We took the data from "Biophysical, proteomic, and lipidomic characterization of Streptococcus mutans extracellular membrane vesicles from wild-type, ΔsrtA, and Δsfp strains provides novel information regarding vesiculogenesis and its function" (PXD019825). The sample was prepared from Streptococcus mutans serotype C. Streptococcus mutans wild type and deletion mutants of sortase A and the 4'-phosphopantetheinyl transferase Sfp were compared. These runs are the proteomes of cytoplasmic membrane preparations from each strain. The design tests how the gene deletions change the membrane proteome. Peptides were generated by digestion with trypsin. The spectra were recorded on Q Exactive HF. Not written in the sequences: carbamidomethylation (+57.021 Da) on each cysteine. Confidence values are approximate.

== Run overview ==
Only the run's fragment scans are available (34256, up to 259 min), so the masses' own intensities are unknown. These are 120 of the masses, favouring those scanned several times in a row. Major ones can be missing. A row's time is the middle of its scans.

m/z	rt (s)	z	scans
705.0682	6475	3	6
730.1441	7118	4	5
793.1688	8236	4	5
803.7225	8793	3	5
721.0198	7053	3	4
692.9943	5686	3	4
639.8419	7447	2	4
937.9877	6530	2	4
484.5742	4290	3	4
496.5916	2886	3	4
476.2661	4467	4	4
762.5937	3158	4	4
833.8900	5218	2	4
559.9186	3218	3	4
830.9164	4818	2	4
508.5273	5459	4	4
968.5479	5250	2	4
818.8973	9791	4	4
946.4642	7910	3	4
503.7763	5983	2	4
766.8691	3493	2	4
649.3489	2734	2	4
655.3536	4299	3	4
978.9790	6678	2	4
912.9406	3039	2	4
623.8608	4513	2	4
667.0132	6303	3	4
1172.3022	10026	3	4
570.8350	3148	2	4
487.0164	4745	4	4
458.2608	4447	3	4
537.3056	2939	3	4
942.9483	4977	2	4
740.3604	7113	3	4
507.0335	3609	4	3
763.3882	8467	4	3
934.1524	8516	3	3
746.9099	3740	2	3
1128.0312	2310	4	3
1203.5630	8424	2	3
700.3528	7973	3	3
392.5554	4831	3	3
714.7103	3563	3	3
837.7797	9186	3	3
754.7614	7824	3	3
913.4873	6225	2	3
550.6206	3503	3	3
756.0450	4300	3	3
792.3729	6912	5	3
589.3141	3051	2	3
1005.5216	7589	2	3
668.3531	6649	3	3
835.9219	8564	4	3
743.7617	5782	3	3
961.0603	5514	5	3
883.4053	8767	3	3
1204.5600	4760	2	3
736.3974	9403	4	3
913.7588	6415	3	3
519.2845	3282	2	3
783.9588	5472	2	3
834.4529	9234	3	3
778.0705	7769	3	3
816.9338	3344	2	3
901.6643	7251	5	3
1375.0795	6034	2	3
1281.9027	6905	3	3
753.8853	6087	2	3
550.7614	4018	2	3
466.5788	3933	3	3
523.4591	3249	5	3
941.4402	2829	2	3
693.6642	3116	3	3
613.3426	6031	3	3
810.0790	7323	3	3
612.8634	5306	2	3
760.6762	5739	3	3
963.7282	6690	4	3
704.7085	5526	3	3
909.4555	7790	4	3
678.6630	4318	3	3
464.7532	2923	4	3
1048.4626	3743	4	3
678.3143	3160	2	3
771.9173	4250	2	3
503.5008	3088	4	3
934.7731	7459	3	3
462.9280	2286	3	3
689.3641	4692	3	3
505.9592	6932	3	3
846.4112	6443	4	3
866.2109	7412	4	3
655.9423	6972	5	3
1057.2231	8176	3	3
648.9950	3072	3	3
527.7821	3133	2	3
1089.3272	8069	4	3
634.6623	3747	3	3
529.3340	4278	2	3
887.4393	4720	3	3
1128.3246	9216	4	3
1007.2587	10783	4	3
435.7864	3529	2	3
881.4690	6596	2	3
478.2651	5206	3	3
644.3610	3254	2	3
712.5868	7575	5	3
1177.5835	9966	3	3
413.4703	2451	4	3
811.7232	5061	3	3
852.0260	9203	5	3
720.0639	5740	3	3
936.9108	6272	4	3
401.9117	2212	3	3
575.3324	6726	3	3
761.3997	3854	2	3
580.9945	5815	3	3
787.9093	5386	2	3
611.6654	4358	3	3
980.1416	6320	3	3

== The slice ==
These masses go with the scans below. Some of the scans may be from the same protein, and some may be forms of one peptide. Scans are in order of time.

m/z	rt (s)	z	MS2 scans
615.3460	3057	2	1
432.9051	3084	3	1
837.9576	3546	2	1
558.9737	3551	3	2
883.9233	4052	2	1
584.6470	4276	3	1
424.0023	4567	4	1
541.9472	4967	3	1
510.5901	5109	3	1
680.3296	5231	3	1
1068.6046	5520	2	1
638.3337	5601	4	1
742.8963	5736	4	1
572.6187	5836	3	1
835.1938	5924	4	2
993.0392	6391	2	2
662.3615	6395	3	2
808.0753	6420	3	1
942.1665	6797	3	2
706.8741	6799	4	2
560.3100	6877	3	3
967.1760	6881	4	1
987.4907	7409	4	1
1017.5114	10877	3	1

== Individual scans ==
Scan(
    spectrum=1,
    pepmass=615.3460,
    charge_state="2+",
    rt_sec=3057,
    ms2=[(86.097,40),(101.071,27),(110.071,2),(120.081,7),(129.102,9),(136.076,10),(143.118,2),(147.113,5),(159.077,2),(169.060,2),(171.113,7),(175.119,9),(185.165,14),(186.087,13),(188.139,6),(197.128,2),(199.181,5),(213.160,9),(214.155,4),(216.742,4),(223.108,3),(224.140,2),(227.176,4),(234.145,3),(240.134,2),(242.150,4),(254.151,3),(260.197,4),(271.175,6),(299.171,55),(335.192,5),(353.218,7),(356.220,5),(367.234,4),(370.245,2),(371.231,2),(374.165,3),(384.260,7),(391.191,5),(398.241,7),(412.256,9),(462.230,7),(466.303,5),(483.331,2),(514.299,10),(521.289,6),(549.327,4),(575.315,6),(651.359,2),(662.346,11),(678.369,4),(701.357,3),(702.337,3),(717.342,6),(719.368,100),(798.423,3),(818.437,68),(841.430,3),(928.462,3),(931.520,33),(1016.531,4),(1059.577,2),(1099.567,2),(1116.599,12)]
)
Assigned peaks: 719.368 = y7, 818.437 = y8, 299.171 = b3, 86.097 = L/I immonium, 931.520 = y9, 101.071 = Q immonium, 185.165 = int. LV-CO, 186.087 = int. GQ, 1116.599 = y11, 662.346 = y6, 213.160 = int. LV, 175.119 = y1, 412.256 = b4, 398.241 = int. GQLV, 171.113 = b2, 462.230 = y4, 384.260 = a4, 575.315 = y5, 271.175 = a3, 521.289 = y10-H2O 2+, 391.191 = y3, 214.155 = int. QL-CO, 242.150 = int. QL, 702.337 = y7-NH3, 374.165 = y3-NH3, 701.357 = y7-H2O, 159.077 = int. AS, 1099.567 = y11-NH3, 143.118 = a2, 1059.577 = y10
First choice: IGQLVGSLASER
Confidence: 99%
Could also be: n/a

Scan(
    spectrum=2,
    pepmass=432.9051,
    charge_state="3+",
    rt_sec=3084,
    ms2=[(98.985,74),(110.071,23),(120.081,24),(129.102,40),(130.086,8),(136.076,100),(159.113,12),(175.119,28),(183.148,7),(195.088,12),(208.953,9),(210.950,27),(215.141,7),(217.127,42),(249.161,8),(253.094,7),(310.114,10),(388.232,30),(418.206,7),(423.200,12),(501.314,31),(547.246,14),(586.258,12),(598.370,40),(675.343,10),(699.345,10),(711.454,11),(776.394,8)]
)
Assigned peaks: 136.076 = Y immonium, 598.370 = y5, 501.314 = y4, 388.232 = y3, 175.119 = y1, 110.071 = H immonium, 195.088 = int. GH, 423.200 = int. LGHD, 586.258 = b5, 711.454 = y6, 310.114 = int. GHD, 699.345 = b6, 249.161 = a2, 253.094 = int. HD
First choice: YLGHDLPLVNR
Confidence: 99%
Could also be: n/a

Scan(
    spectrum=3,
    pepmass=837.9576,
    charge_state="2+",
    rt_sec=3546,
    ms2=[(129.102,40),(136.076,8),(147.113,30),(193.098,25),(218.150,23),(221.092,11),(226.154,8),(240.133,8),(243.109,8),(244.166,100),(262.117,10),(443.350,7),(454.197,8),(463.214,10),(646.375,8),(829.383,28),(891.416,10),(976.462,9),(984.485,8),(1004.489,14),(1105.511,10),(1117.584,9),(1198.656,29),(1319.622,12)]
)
Assigned peaks: 244.166 = y2, 129.102 = y1-H2O, 147.113 = y1, 1198.656 = y11, 193.098 = a2, 1004.489 = b9, 221.092 = b2, 891.416 = b8, 1117.584 = b10, 136.076 = Y immonium, 226.154 = y2-H2O
First choice: GYQKGDEILINSIPK
Confidence: 99%
Could also be: n/a

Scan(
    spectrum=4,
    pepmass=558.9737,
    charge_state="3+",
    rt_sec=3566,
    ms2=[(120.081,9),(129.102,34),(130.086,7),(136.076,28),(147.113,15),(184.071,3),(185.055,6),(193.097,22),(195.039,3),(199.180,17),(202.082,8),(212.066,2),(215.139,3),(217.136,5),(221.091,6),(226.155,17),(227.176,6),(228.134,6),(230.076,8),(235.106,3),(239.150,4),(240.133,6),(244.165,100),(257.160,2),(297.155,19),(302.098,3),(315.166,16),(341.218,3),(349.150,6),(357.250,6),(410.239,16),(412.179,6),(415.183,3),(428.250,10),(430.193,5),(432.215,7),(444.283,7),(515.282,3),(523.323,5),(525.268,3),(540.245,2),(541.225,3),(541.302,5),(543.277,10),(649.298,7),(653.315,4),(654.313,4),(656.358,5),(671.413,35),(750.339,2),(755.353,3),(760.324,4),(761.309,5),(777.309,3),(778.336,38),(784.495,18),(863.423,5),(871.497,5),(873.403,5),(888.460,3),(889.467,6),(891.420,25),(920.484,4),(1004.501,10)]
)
Same neutral mass as scan 3, in a different charge state and at about the same time. Recurring here: that scan's b2, b8, b9, y1 and y2.
Assigned peaks: 244.165 = y2, 778.336 = b7, 671.413 = y6, 129.102 = y1-H2O, 136.076 = Y immonium, 891.420 = b8, 193.097 = a2, 297.155 = int. INS-H2O, 784.495 = y7, 226.155 = y2-H2O, 199.180 = int. IL-CO, 315.166 = int. INS, 147.113 = y1, 1004.501 = b9, 428.250 = int. LINS, 202.082 = int. NS, 444.283 = y4, 649.298 = b6, 130.086 = y1-NH3, 357.250 = y3, 227.176 = int. IL, 228.134 = int. IN, 349.150 = b3, 221.091 = b2, 863.423 = a8, 873.403 = b8-H2O, 761.309 = b7-NH3, 430.193 = int. KGDE, 541.302 = y5-NH3, 760.324 = b7-H2O, 415.183 = int. GDEI, 341.218 = int. LIN, 302.098 = int. GDE, 184.071 = int. NS-H2O, 750.339 = a7, 257.160 = int. QK
First choice: GYQKGDEILINSIPK
Confidence: 99%
Could also be: n/a

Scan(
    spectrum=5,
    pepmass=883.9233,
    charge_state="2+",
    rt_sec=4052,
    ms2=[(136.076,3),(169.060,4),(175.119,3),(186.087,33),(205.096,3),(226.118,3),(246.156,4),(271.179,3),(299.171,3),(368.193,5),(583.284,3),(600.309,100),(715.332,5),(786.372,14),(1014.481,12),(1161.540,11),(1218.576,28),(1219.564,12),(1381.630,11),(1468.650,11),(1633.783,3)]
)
Assigned peaks: 600.309 = y5, 186.087 = b2, 1218.576 = y11, 786.372 = y7, 1014.481 = y9, 1161.540 = y10, 1381.630 = y12, 1468.650 = y13, 715.332 = y6, 368.193 = b4-H2O, 246.156 = y2, 169.060 = b2-NH3, 299.171 = b3, 136.076 = Y immonium, 271.179 = a3, 226.118 = int. PQ, 583.284 = y5-NH3, 175.119 = y1, 205.096 = int. GF
First choice: ANISYGFEVADPQEAR
Confidence: 99%
Could also be: n/a

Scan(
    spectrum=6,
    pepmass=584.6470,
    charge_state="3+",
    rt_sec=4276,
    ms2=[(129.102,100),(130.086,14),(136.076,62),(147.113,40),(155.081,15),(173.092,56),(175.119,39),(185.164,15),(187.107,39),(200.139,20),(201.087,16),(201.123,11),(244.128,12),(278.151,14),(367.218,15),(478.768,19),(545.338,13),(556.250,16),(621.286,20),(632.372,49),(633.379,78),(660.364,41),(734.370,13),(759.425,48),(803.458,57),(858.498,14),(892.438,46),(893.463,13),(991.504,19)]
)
Assigned peaks: 129.102 = y1-H2O, 892.438 = y8, 147.113 = y1, 621.286 = y5, 991.504 = y9, 278.151 = y2, 130.086 = y1-NH3, 734.370 = y6
First choice: KFDKEIVGTLVDEMK
Confidence: 90%
Could also be: n/a

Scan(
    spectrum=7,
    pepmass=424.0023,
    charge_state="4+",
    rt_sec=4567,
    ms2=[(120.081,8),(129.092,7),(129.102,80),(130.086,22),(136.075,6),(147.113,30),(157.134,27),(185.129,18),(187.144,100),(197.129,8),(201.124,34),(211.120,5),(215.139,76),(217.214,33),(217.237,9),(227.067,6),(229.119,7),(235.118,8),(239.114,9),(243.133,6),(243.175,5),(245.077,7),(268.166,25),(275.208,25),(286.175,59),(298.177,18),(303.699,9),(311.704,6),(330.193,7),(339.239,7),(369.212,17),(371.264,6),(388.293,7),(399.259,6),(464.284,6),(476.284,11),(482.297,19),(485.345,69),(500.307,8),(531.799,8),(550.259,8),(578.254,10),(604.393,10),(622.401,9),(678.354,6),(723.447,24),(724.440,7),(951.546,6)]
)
Assigned peaks: 187.144 = a2, 129.102 = y1-H2O, 215.139 = b2, 485.345 = y4, 286.175 = b3, 201.124 = int. DL-CO, 147.113 = y1, 157.134 = int. LA-CO, 275.208 = y2, 268.166 = b3-H2O, 723.447 = y6, 130.086 = y1-NH3, 482.297 = b5-H2O, 185.129 = int. LA, 476.284 = y8 2+, 239.114 = int. TH, 622.401 = y5, 235.118 = int. HP, 197.129 = b2-H2O, 531.799 = y9-H2O 2+, 500.307 = b5, 388.293 = y3, 229.119 = int. DL, 245.077 = int. ED, 339.239 = int. PLK, 227.067 = int. ED-H2O, 311.704 = y5 2+, 371.264 = y3-NH3, 399.259 = b4, 243.133 = int. LE, 243.175 = y4 2+, 211.120 = int. TH-CO
First choice: TLAITLEDLTHPLKK
Confidence: 99%
Could also be: n/a

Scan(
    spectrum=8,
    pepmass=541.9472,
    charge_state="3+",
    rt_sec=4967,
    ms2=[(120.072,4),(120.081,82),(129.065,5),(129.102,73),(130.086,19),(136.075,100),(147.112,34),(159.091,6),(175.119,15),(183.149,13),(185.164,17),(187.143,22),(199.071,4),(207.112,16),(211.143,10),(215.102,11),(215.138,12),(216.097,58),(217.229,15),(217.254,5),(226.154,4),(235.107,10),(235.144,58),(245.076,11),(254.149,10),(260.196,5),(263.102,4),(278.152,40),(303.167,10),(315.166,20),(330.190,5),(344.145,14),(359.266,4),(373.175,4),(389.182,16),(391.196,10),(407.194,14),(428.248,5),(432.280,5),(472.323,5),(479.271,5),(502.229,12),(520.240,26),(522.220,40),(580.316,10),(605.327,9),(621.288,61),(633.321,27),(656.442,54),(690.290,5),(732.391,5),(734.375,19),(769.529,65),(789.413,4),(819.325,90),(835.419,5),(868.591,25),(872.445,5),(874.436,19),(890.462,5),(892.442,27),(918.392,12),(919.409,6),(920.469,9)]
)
Against scan 6, the neutral mass is about 128.10 Da lighter. Recurring here: scan 6's y1, y2, y5, y6 and y8.
Assigned peaks: 120.081 = F immonium, 129.102 = y1-H2O, 621.288 = y5, 522.220 = y4, 278.152 = y2, 147.112 = y1, 633.321 = b5, 892.442 = y8, 520.240 = b4, 734.375 = y6, 874.436 = y8-H2O, 130.086 = y1-NH3, 389.182 = y3-H2O, 407.194 = y3, 344.145 = int. VDE, 502.229 = b4-H2O, 235.107 = a2, 391.196 = b3, 605.327 = a5, 835.419 = y7, 872.445 = b8-H2O, 732.391 = b6, 890.462 = b8, 263.102 = b2, 789.413 = b7
First choice: FDKEIVGTLVDEMK
Confidence: 99%
Could also be: n/a

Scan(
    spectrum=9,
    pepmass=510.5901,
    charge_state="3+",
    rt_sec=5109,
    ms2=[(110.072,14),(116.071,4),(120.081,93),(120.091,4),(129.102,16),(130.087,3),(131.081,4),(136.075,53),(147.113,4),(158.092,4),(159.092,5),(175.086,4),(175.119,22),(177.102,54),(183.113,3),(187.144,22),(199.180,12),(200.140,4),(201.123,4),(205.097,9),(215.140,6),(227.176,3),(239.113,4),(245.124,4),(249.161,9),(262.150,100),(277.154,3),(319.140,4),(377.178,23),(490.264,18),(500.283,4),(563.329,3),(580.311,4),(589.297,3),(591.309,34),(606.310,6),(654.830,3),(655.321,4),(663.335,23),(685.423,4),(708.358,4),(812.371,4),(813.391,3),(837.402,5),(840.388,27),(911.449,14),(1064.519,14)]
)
Assigned peaks: 262.150 = y2, 120.081 = F immonium, 177.102 = a2, 591.309 = y5, 840.388 = b8, 377.178 = y3, 663.335 = y12 2+, 187.144 = int. TL-CO, 175.119 = y1, 490.264 = y4, 205.097 = b2, 215.140 = int. TL, 606.310 = y11 2+, 245.124 = y2-NH3, 158.092 = y1-NH3, 319.140 = b3, 201.123 = int. VT, 654.830 = y12-NH3 2+, 183.113 = int. VT-H2O
First choice: GFNLEVTGVTLDSR, carrying a sodium ion in place of a proton (+21.982 Da) at an undetermined site
Confidence: 90%
Could also be: n/a

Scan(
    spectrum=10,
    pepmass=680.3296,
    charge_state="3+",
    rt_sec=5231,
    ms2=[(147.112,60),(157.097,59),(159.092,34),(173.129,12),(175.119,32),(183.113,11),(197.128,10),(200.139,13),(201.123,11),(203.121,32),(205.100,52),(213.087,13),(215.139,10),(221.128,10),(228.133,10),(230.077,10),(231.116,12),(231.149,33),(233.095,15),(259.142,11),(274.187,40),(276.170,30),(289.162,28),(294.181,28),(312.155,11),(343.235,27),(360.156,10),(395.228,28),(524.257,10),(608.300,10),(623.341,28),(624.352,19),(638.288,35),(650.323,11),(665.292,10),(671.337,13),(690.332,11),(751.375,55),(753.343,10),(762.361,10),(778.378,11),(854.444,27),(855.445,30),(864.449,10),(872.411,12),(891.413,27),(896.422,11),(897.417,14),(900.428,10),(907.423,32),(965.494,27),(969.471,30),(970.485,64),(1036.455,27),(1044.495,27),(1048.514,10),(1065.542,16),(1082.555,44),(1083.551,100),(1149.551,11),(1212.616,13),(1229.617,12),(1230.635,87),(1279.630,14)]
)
Assigned peaks: 274.187 = y2, 907.423 = y7, 175.119 = y1, 897.417 = y15-H2O 2+, 200.139 = a2, 872.411 = b8-H2O, 312.155 = b3-NH3, 778.378 = y6, 650.323 = y5, 1149.551 = y9, 228.133 = b2
First choice: QVTETIAM[Oxidation]IEEQNFDVR
Confidence: 90%
Could also be: n/a

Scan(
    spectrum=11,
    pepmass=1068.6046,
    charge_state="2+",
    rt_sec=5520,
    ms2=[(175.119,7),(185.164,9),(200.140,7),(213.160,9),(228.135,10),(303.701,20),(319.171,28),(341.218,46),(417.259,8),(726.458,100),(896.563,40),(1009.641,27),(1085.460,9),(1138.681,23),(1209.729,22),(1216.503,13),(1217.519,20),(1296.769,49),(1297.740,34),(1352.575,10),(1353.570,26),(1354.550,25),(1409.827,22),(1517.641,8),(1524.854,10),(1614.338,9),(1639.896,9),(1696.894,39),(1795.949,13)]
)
Assigned peaks: 726.458 = y6, 1296.769 = y12, 341.218 = b3, 896.563 = y8, 1696.894 = y16, 1009.641 = y9, 1138.681 = y10, 1209.729 = y11, 1409.827 = y13, 1524.854 = y14, 228.135 = int. VQ, 185.164 = a2, 1639.896 = y15, 213.160 = b2, 417.259 = y3, 200.140 = int. VQ-CO, 175.119 = y1
First choice: LVQVGDDISAELGIPIVNKR
Confidence: 99%
Could also be: n/a

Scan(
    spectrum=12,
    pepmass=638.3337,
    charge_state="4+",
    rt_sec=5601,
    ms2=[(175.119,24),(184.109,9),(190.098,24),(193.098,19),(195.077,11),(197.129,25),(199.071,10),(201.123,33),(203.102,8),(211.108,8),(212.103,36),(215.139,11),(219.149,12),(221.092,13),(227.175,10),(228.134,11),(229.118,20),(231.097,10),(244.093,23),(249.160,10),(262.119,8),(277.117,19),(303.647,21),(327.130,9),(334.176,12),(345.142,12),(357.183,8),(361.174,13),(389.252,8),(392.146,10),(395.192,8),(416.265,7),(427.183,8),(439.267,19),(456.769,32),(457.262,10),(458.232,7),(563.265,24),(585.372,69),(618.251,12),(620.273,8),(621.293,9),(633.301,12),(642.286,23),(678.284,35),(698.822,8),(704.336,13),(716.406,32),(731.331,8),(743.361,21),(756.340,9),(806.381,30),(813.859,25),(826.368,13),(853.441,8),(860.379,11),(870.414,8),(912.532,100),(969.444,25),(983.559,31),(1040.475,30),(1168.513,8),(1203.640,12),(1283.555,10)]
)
Assigned peaks: 912.532 = y8, 585.372 = y5, 716.406 = y6, 456.769 = y8 2+, 983.559 = y9, 439.267 = int. PVNK, 618.251 = b6, 1203.640 = y11, 334.176 = int. LGY, 228.134 = int. GGL, 860.379 = b8, 731.331 = b7, 389.252 = y3, 262.119 = int. FGG
First choice: GKEGDMIEFGGLLGYAPVMPVNKK
Confidence: 90%
Could also be: n/a

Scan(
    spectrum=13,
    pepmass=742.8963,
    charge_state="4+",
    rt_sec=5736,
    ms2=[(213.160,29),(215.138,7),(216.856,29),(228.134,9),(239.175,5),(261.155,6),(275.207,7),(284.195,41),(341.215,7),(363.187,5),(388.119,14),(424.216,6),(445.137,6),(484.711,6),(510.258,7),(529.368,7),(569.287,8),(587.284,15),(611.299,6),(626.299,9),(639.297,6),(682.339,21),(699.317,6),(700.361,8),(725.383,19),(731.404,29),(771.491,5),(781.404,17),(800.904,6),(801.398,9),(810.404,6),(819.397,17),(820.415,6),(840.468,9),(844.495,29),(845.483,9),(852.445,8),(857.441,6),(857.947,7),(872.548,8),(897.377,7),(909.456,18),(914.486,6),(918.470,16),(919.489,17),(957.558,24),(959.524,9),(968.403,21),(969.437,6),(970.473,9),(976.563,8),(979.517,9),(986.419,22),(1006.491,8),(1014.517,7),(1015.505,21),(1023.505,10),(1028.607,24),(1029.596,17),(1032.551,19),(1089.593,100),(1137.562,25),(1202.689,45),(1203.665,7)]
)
Assigned peaks: 844.495 = y7, 731.404 = y6, 213.160 = b2, 957.558 = y8, 1028.607 = y9, 919.489 = y26 3+, 840.468 = y16 2+, 1006.491 = b20 2+, 275.207 = y2, 611.299 = b6-CH4SO
First choice: VLEEM[Oxidation]GLETIGTHGTTAALALLNDQVKK
Confidence: 90%
Could also be: n/a
Probable second peptide in the scan: GKTYAFPFGIESQVLYYNK, 3+, precursor 742.38. Ions: 261.155 = y2, 424.216 = y3, 587.284 = y4, 700.361 = y5, 1014.517 = y8

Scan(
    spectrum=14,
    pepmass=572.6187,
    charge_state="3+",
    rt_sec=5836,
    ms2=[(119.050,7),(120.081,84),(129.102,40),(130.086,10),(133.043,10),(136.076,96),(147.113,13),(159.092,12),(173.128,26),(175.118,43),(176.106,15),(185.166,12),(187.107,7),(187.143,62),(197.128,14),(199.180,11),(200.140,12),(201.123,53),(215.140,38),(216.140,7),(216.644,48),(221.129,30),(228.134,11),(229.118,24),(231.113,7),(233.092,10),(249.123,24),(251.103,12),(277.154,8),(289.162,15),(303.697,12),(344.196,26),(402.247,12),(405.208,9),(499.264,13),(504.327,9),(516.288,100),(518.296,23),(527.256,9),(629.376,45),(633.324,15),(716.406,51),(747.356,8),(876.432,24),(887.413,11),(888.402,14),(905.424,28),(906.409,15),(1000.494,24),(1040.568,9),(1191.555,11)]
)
Assigned peaks: 516.288 = y4, 136.076 = Y immonium, 120.081 = F immonium, 187.143 = int. TI-CO, 201.123 = int. SL, 716.406 = y6, 629.376 = y5, 175.118 = y1, 215.140 = int. TI, 221.129 = a2, 344.196 = b3-H2O, 173.128 = int. SL-CO, 229.118 = int. LD, 876.432 = y7, 249.123 = b2, 289.162 = y2, 197.128 = int. TI-H2O, 499.264 = y4-NH3, 402.247 = y3, 251.103 = int. YS, 200.140 = int. LN-CO, 228.134 = int. LN, 233.092 = int. YS-H2O, 133.043 = C(cam) immonium, 277.154 = int. IY, 231.113 = b2-H2O
First choice: FTIYSLDCSLNLNR
Confidence: 99%
Could also be: n/a

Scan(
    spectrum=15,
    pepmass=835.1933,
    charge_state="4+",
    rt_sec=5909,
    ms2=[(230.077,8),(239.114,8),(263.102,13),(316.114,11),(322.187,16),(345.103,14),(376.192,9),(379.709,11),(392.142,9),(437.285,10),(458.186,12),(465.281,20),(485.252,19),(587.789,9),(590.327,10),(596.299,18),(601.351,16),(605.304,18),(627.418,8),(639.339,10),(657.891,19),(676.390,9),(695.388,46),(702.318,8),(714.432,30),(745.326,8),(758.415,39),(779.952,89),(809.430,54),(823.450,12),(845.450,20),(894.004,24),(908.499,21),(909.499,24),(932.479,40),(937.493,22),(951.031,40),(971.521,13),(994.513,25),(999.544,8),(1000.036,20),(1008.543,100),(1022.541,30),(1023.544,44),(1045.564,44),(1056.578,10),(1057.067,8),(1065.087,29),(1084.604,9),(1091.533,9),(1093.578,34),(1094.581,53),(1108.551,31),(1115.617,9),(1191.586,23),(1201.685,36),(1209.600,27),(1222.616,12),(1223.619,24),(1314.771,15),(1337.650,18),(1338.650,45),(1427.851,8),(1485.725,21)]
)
Assigned peaks: no ion series assigned
First choice: unknown
A peptide near this m/z would explain some peaks: ALFDEANVNPIYFR, 2+, precursor 834.92. Ions: 322.187 = y2, 485.252 = y3, 695.388 = y5, 809.430 = y6, 908.499 = y7, 1022.541 = y8, 1093.578 = y9, 1222.616 = y10, 1337.650 = y11

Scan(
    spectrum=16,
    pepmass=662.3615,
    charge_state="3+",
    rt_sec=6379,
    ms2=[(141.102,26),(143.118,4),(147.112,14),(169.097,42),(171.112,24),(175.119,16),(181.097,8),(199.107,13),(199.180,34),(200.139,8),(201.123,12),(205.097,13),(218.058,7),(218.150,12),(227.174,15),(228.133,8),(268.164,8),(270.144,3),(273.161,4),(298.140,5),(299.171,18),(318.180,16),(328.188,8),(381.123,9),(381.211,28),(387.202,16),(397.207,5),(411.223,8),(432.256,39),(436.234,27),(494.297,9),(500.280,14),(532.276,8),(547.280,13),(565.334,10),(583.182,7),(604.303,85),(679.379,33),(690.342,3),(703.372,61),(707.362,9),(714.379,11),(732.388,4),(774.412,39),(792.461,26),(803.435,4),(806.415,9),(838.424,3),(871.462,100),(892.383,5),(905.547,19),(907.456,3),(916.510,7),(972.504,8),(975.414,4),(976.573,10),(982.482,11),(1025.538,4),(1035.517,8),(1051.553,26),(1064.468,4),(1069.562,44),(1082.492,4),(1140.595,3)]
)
Assigned peaks: 871.462 = y9, 604.303 = y6, 703.372 = y7, 1069.562 = y11, 169.097 = int. AP, 432.256 = y4, 774.412 = y8, 436.234 = y9 2+, 1051.553 = y11-H2O, 141.102 = int. AP-CO, 171.112 = int. GI, 175.119 = y1, 318.180 = b3, 547.280 = y5, 205.097 = b2, 199.107 = int. PT, 201.123 = int. LS, 714.379 = b7-H2O, 972.504 = y10, 181.097 = int. PT-H2O, 532.276 = b5, 228.133 = int. AVG, 268.164 = int. PAV, 328.188 = int. IVD, 916.510 = b9, 732.388 = b7, 143.118 = int. GI-CO, 1140.595 = y12, 270.144 = int. APT
First choice: FGIVDLSLAPTPAVGDSVAR
Confidence: 99%
Could also be: n/a

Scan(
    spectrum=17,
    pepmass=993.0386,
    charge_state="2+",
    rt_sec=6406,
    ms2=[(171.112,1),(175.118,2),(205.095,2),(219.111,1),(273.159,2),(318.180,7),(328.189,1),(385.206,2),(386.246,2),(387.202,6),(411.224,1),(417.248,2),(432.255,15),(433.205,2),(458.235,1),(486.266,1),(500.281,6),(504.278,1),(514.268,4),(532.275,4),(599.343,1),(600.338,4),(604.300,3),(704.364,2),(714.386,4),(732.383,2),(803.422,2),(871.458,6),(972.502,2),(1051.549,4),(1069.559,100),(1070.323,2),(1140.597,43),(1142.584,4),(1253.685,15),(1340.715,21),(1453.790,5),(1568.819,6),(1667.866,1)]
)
The same neutral mass as scan 16, at another charge and at about the same time. The peaks in common include that scan's b7, y1, y4, y6, y9, y10, y11 and y12.
Assigned peaks: 1069.559 = y11, 1140.597 = y12, 1340.715 = y14, 432.255 = y4, 1253.685 = y13, 318.180 = b3, 871.458 = y9, 1568.819 = y16, 1453.790 = y15, 532.275 = b5, 1051.549 = y11-H2O, 714.386 = b7-H2O, 514.268 = b5-H2O, 604.300 = y6, 972.502 = y10, 175.118 = y1, 385.206 = int. GIVD, 732.383 = b7, 417.248 = b4, 205.095 = b2, 171.112 = int. GI, 504.278 = a5, 1667.866 = y17
First choice: FGIVDLSLAPTPAVGDSVAR
Confidence: 99%
Could also be: n/a

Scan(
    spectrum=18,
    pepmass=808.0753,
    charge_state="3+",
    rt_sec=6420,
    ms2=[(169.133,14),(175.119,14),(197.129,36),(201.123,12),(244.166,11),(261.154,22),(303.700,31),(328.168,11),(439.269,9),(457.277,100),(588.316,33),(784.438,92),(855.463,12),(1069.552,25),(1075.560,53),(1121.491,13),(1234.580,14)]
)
Compared with scan 12, this peptide measures about 128.10 Da lighter. Shifted by that mass: that scan's y3 to 261.154 (y2 here), y5 to 457.277 (y4 here), y6 to 588.316 (y5 here), y8 to 784.438 (y7 here), y11 to 1075.560 (y10 here).
Assigned peaks: 457.277 = y4, 784.438 = y7, 1075.560 = y10, 197.129 = int. PV, 588.316 = y5, 261.154 = y2, 1234.580 = b12, 169.133 = int. PV-CO, 1121.491 = b11, 328.168 = int. PVM, 439.269 = y4-H2O
First choice: GKEGDMIEFGGLLGYAPVMPVNK
Confidence: 90%
Could also be: n/a

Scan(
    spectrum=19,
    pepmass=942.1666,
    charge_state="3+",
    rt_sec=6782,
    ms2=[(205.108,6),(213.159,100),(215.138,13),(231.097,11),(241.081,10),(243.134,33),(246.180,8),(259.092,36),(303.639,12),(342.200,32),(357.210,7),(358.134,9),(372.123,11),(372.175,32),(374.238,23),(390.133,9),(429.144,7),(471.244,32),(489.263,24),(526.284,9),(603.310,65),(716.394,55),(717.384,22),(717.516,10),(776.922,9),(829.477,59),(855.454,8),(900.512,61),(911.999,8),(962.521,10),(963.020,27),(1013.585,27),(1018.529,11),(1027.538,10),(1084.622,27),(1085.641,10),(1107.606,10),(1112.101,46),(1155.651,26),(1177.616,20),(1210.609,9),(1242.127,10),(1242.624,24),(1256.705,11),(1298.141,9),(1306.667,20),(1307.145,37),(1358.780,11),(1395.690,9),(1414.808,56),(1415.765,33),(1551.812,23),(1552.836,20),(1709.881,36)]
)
Assigned peaks: 213.159 = b2, 603.310 = y5, 900.512 = y8, 829.477 = y7, 1414.808 = y14, 716.394 = y6, 1112.101 = y22 2+, 259.092 = int. EE, 1709.881 = y17, 243.134 = int. LE, 471.244 = b4, 372.175 = int. LEE, 342.200 = b3, 1084.622 = y10, 1013.585 = y9, 1155.651 = y11, 489.263 = y4, 1242.624 = y24 2+ 13C, 374.238 = y3, 1551.812 = y15, 1306.667 = y25 2+, 1177.616 = y23 2+, 215.138 = int. TI, 1256.705 = y12, 372.123 = int. EEM-H2O, 1018.529 = y20-NH3 2+, 231.097 = int. ET, 241.081 = int. EE-H2O, 962.521 = y19 2+, 1242.127 = y24 2+, 1298.141 = y25-NH3 2+, 358.134 = int. NDQ, 390.133 = int. EEM, 911.999 = y18 2+, 246.180 = y2, 855.454 = y17 2+, 357.210 = y3-NH3
First choice: VLEEMGLETIGTHGTTAALALLNDQVK
Confidence: 99%
Could also be: n/a

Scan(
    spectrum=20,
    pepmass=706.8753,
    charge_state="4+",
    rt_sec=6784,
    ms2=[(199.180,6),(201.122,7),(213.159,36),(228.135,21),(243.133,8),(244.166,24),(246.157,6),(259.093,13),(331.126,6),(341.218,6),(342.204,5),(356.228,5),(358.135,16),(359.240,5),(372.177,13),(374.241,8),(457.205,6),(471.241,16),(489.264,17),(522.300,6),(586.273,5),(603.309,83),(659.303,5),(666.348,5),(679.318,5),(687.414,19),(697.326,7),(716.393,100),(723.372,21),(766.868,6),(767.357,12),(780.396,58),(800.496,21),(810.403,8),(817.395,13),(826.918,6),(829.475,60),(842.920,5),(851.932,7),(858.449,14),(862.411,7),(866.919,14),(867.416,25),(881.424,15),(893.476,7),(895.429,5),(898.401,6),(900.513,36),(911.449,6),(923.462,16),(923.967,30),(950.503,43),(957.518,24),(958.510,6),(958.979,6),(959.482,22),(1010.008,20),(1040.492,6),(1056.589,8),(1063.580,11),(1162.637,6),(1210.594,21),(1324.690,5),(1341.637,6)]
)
Same neutral mass as scan 19, at another charge and at about the same time. Recurring here: that scan's b3, b4, y3, y4, y5, y6, y7 and y8.
Assigned peaks: 716.393 = y6, 603.309 = y5, 829.475 = y7, 213.159 = b2, 900.513 = y8, 489.264 = y4, 471.241 = b4, 358.135 = int. NDQ, 372.177 = int. LEE, 374.241 = y3, 457.205 = int. NDQV, 341.218 = int. LLN, 659.303 = b6, 356.228 = y3-H2O, 342.204 = b3, 586.273 = y5-NH3
First choice: VLEEMGLETIGTHGTTAALALLNDQVK
Confidence: 90%
Could also be: n/a

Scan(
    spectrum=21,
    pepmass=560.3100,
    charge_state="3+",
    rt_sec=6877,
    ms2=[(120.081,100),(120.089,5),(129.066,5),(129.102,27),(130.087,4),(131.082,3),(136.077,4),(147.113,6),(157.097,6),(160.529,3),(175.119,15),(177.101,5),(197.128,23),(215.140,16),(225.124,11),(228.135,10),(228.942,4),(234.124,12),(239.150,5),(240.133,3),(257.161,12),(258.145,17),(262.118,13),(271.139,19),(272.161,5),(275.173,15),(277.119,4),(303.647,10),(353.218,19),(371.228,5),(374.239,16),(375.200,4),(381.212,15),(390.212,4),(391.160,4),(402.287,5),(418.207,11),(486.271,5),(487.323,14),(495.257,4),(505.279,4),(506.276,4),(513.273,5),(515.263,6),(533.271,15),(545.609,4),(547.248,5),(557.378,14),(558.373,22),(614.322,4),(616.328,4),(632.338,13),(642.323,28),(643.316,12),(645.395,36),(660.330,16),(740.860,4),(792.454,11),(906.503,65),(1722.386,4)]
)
Assigned peaks: 120.081 = F immonium, 906.503 = y9, 645.395 = y6, 642.323 = b6-H2O, 129.102 = y1-H2O, 271.139 = int. GVN, 258.145 = y2-NH3, 660.330 = b6, 374.239 = y3, 215.140 = a2, 275.173 = y2, 381.212 = b4-H2O, 487.323 = y4, 632.338 = y12-NH3 2+, 262.118 = int. NF, 234.124 = int. NF-CO, 257.161 = y2-H2O, 643.316 = b6-NH3, 418.207 = int. GVNF, 225.124 = b2-H2O, 792.454 = y7, 228.135 = int. VQ, 157.097 = int. GV, 147.113 = y1, 513.273 = b5, 272.161 = a3, 371.228 = int. SALV, 495.257 = b5-H2O, 375.200 = int. NFI, 130.087 = y1-NH3
First choice: EIGVNFIGGFSALVQK
Confidence: 99%
Could also be: n/a

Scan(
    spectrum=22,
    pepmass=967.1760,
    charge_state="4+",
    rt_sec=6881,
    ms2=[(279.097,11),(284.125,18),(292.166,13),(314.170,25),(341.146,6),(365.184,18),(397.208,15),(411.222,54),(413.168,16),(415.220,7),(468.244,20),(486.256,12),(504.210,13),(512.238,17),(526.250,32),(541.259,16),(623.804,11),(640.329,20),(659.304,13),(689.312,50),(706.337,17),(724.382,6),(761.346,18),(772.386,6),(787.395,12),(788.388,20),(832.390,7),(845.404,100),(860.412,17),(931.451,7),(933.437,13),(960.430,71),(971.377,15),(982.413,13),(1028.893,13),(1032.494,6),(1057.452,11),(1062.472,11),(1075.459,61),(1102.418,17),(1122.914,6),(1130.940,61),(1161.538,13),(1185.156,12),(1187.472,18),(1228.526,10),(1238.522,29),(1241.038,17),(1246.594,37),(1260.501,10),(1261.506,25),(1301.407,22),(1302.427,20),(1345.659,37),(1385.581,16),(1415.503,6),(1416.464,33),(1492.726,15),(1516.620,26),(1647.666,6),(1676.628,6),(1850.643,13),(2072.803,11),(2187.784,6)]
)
Assigned peaks: no ion series assigned
First choice: no confident match

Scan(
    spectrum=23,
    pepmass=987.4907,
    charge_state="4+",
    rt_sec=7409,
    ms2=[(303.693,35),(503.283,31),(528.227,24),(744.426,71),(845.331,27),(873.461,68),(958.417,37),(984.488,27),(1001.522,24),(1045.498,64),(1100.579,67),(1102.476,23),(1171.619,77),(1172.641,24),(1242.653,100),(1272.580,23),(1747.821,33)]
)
Assigned peaks: 1242.653 = y12, 1171.619 = y11, 744.426 = y7, 873.461 = y8, 1100.579 = y10, 1045.498 = b10, 1747.821 = b18, 503.283 = y4, 984.488 = y9-NH3, 1001.522 = y9, 528.227 = int. PVSED
First choice: KGGVMACNQVGGLSGAFIPVSEDEGMIAAVQEGALNLEK
Confidence: 60%
Could also be: other (40%)

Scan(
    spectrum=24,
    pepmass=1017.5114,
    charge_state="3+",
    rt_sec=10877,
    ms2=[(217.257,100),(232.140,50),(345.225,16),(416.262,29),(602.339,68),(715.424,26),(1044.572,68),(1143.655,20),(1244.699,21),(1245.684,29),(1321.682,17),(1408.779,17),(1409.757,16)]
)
Assigned peaks: 602.339 = y5, 232.140 = y2, 416.262 = y4, 715.424 = y6, 1244.699 = y11, 1143.655 = y10, 345.225 = y3
First choice: NTDNSLTLILENGEEYTVDTLIWAIGR
Confidence: 90%
Could also be: n/a

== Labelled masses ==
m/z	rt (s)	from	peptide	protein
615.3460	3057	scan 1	IGQLVGSLASER	SMU_73
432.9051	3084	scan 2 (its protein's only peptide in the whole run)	YLGHDLPLVNR	Lipase (A0AAX1K3U0) (rests on one peptide)
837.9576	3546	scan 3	GYQKGDEILINSIPK	SMU_73
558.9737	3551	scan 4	GYQKGDEILINSIPK	SMU_73
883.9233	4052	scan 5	ANISYGFEVADPQEAR	YbhB/YbcL family Raf kinase inhibitor-like protein (A0AAX1K3B4)
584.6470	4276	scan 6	KFDKEIVGTLVDEMK	gorA
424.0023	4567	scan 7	TLAITLEDLTHPLKK	YbhB/YbcL family Raf kinase inhibitor-like protein (A0AAX1K3B4)
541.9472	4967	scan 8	FDKEIVGTLVDEMK	gorA
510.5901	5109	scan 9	GFNLEVTGVTLDSR plus a sodium ion in place of a proton (+21.982 Da), site not determined	gorA
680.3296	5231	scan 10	QVTETIAM[Oxidation]IEEQNFDVR	SMU_73
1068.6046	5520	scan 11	LVQVGDDISAELGIPIVNKR	SMU_73
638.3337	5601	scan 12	GKEGDMIEFGGLLGYAPVMPVNKK	SMU_73
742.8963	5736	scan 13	VLEEM[Oxidation]GLETIGTHGTTAALALLNDQVKK	SMU_73
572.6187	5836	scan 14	FTIYSLDCSLNLNR	YbhB/YbcL family Raf kinase inhibitor-like protein (A0AAX1K3B4)
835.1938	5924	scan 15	unlabelled	-
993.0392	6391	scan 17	FGIVDLSLAPTPAVGDSVAR	SMU_73
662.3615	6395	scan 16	FGIVDLSLAPTPAVGDSVAR	SMU_73
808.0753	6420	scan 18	GKEGDMIEFGGLLGYAPVMPVNK	SMU_73
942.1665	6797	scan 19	VLEEMGLETIGTHGTTAALALLNDQVK	SMU_73
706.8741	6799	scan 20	VLEEMGLETIGTHGTTAALALLNDQVK	SMU_73
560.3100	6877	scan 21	EIGVNFIGGFSALVQK	SMU_73
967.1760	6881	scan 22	unlabelled	-
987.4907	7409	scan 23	KGGVMACNQVGGLSGAFIPVSEDEGMIAAVQEGALNLEK (uncertain)	SMU_73, if the peptide is right
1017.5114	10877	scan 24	NTDNSLTLILENGEEYTVDTLIWAIGR	gorA

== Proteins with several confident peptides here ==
- Scans 1, 3, 4, 10, 11, 12, 13, 16, 17, 18, 19, 20 and 21: 10 peptides of UPF0210 protein SMU_73 (SMU_73, Q8DWH7). These scans cover residues 5-21, 55-74, 105-135, 248-259, 264-311 and 401-424 of its 445 residues. Scan 23 may belong here too.
- Scans 5, 7 and 14: 3 peptides of YbhB/YbcL family Raf kinase inhibitor-like protein (IGS65_000370, A0AAX1K3B4). These scans cover residues 44-58, 76-91 and 116-129 of its 169 residues.
- Scans 6, 8, 9 and 24: 4 peptides of Glutathione reductase (gorA, A0AAX1K4L9). These scans cover residues 205-219, 237-263 and 269-282 of its 450 residues.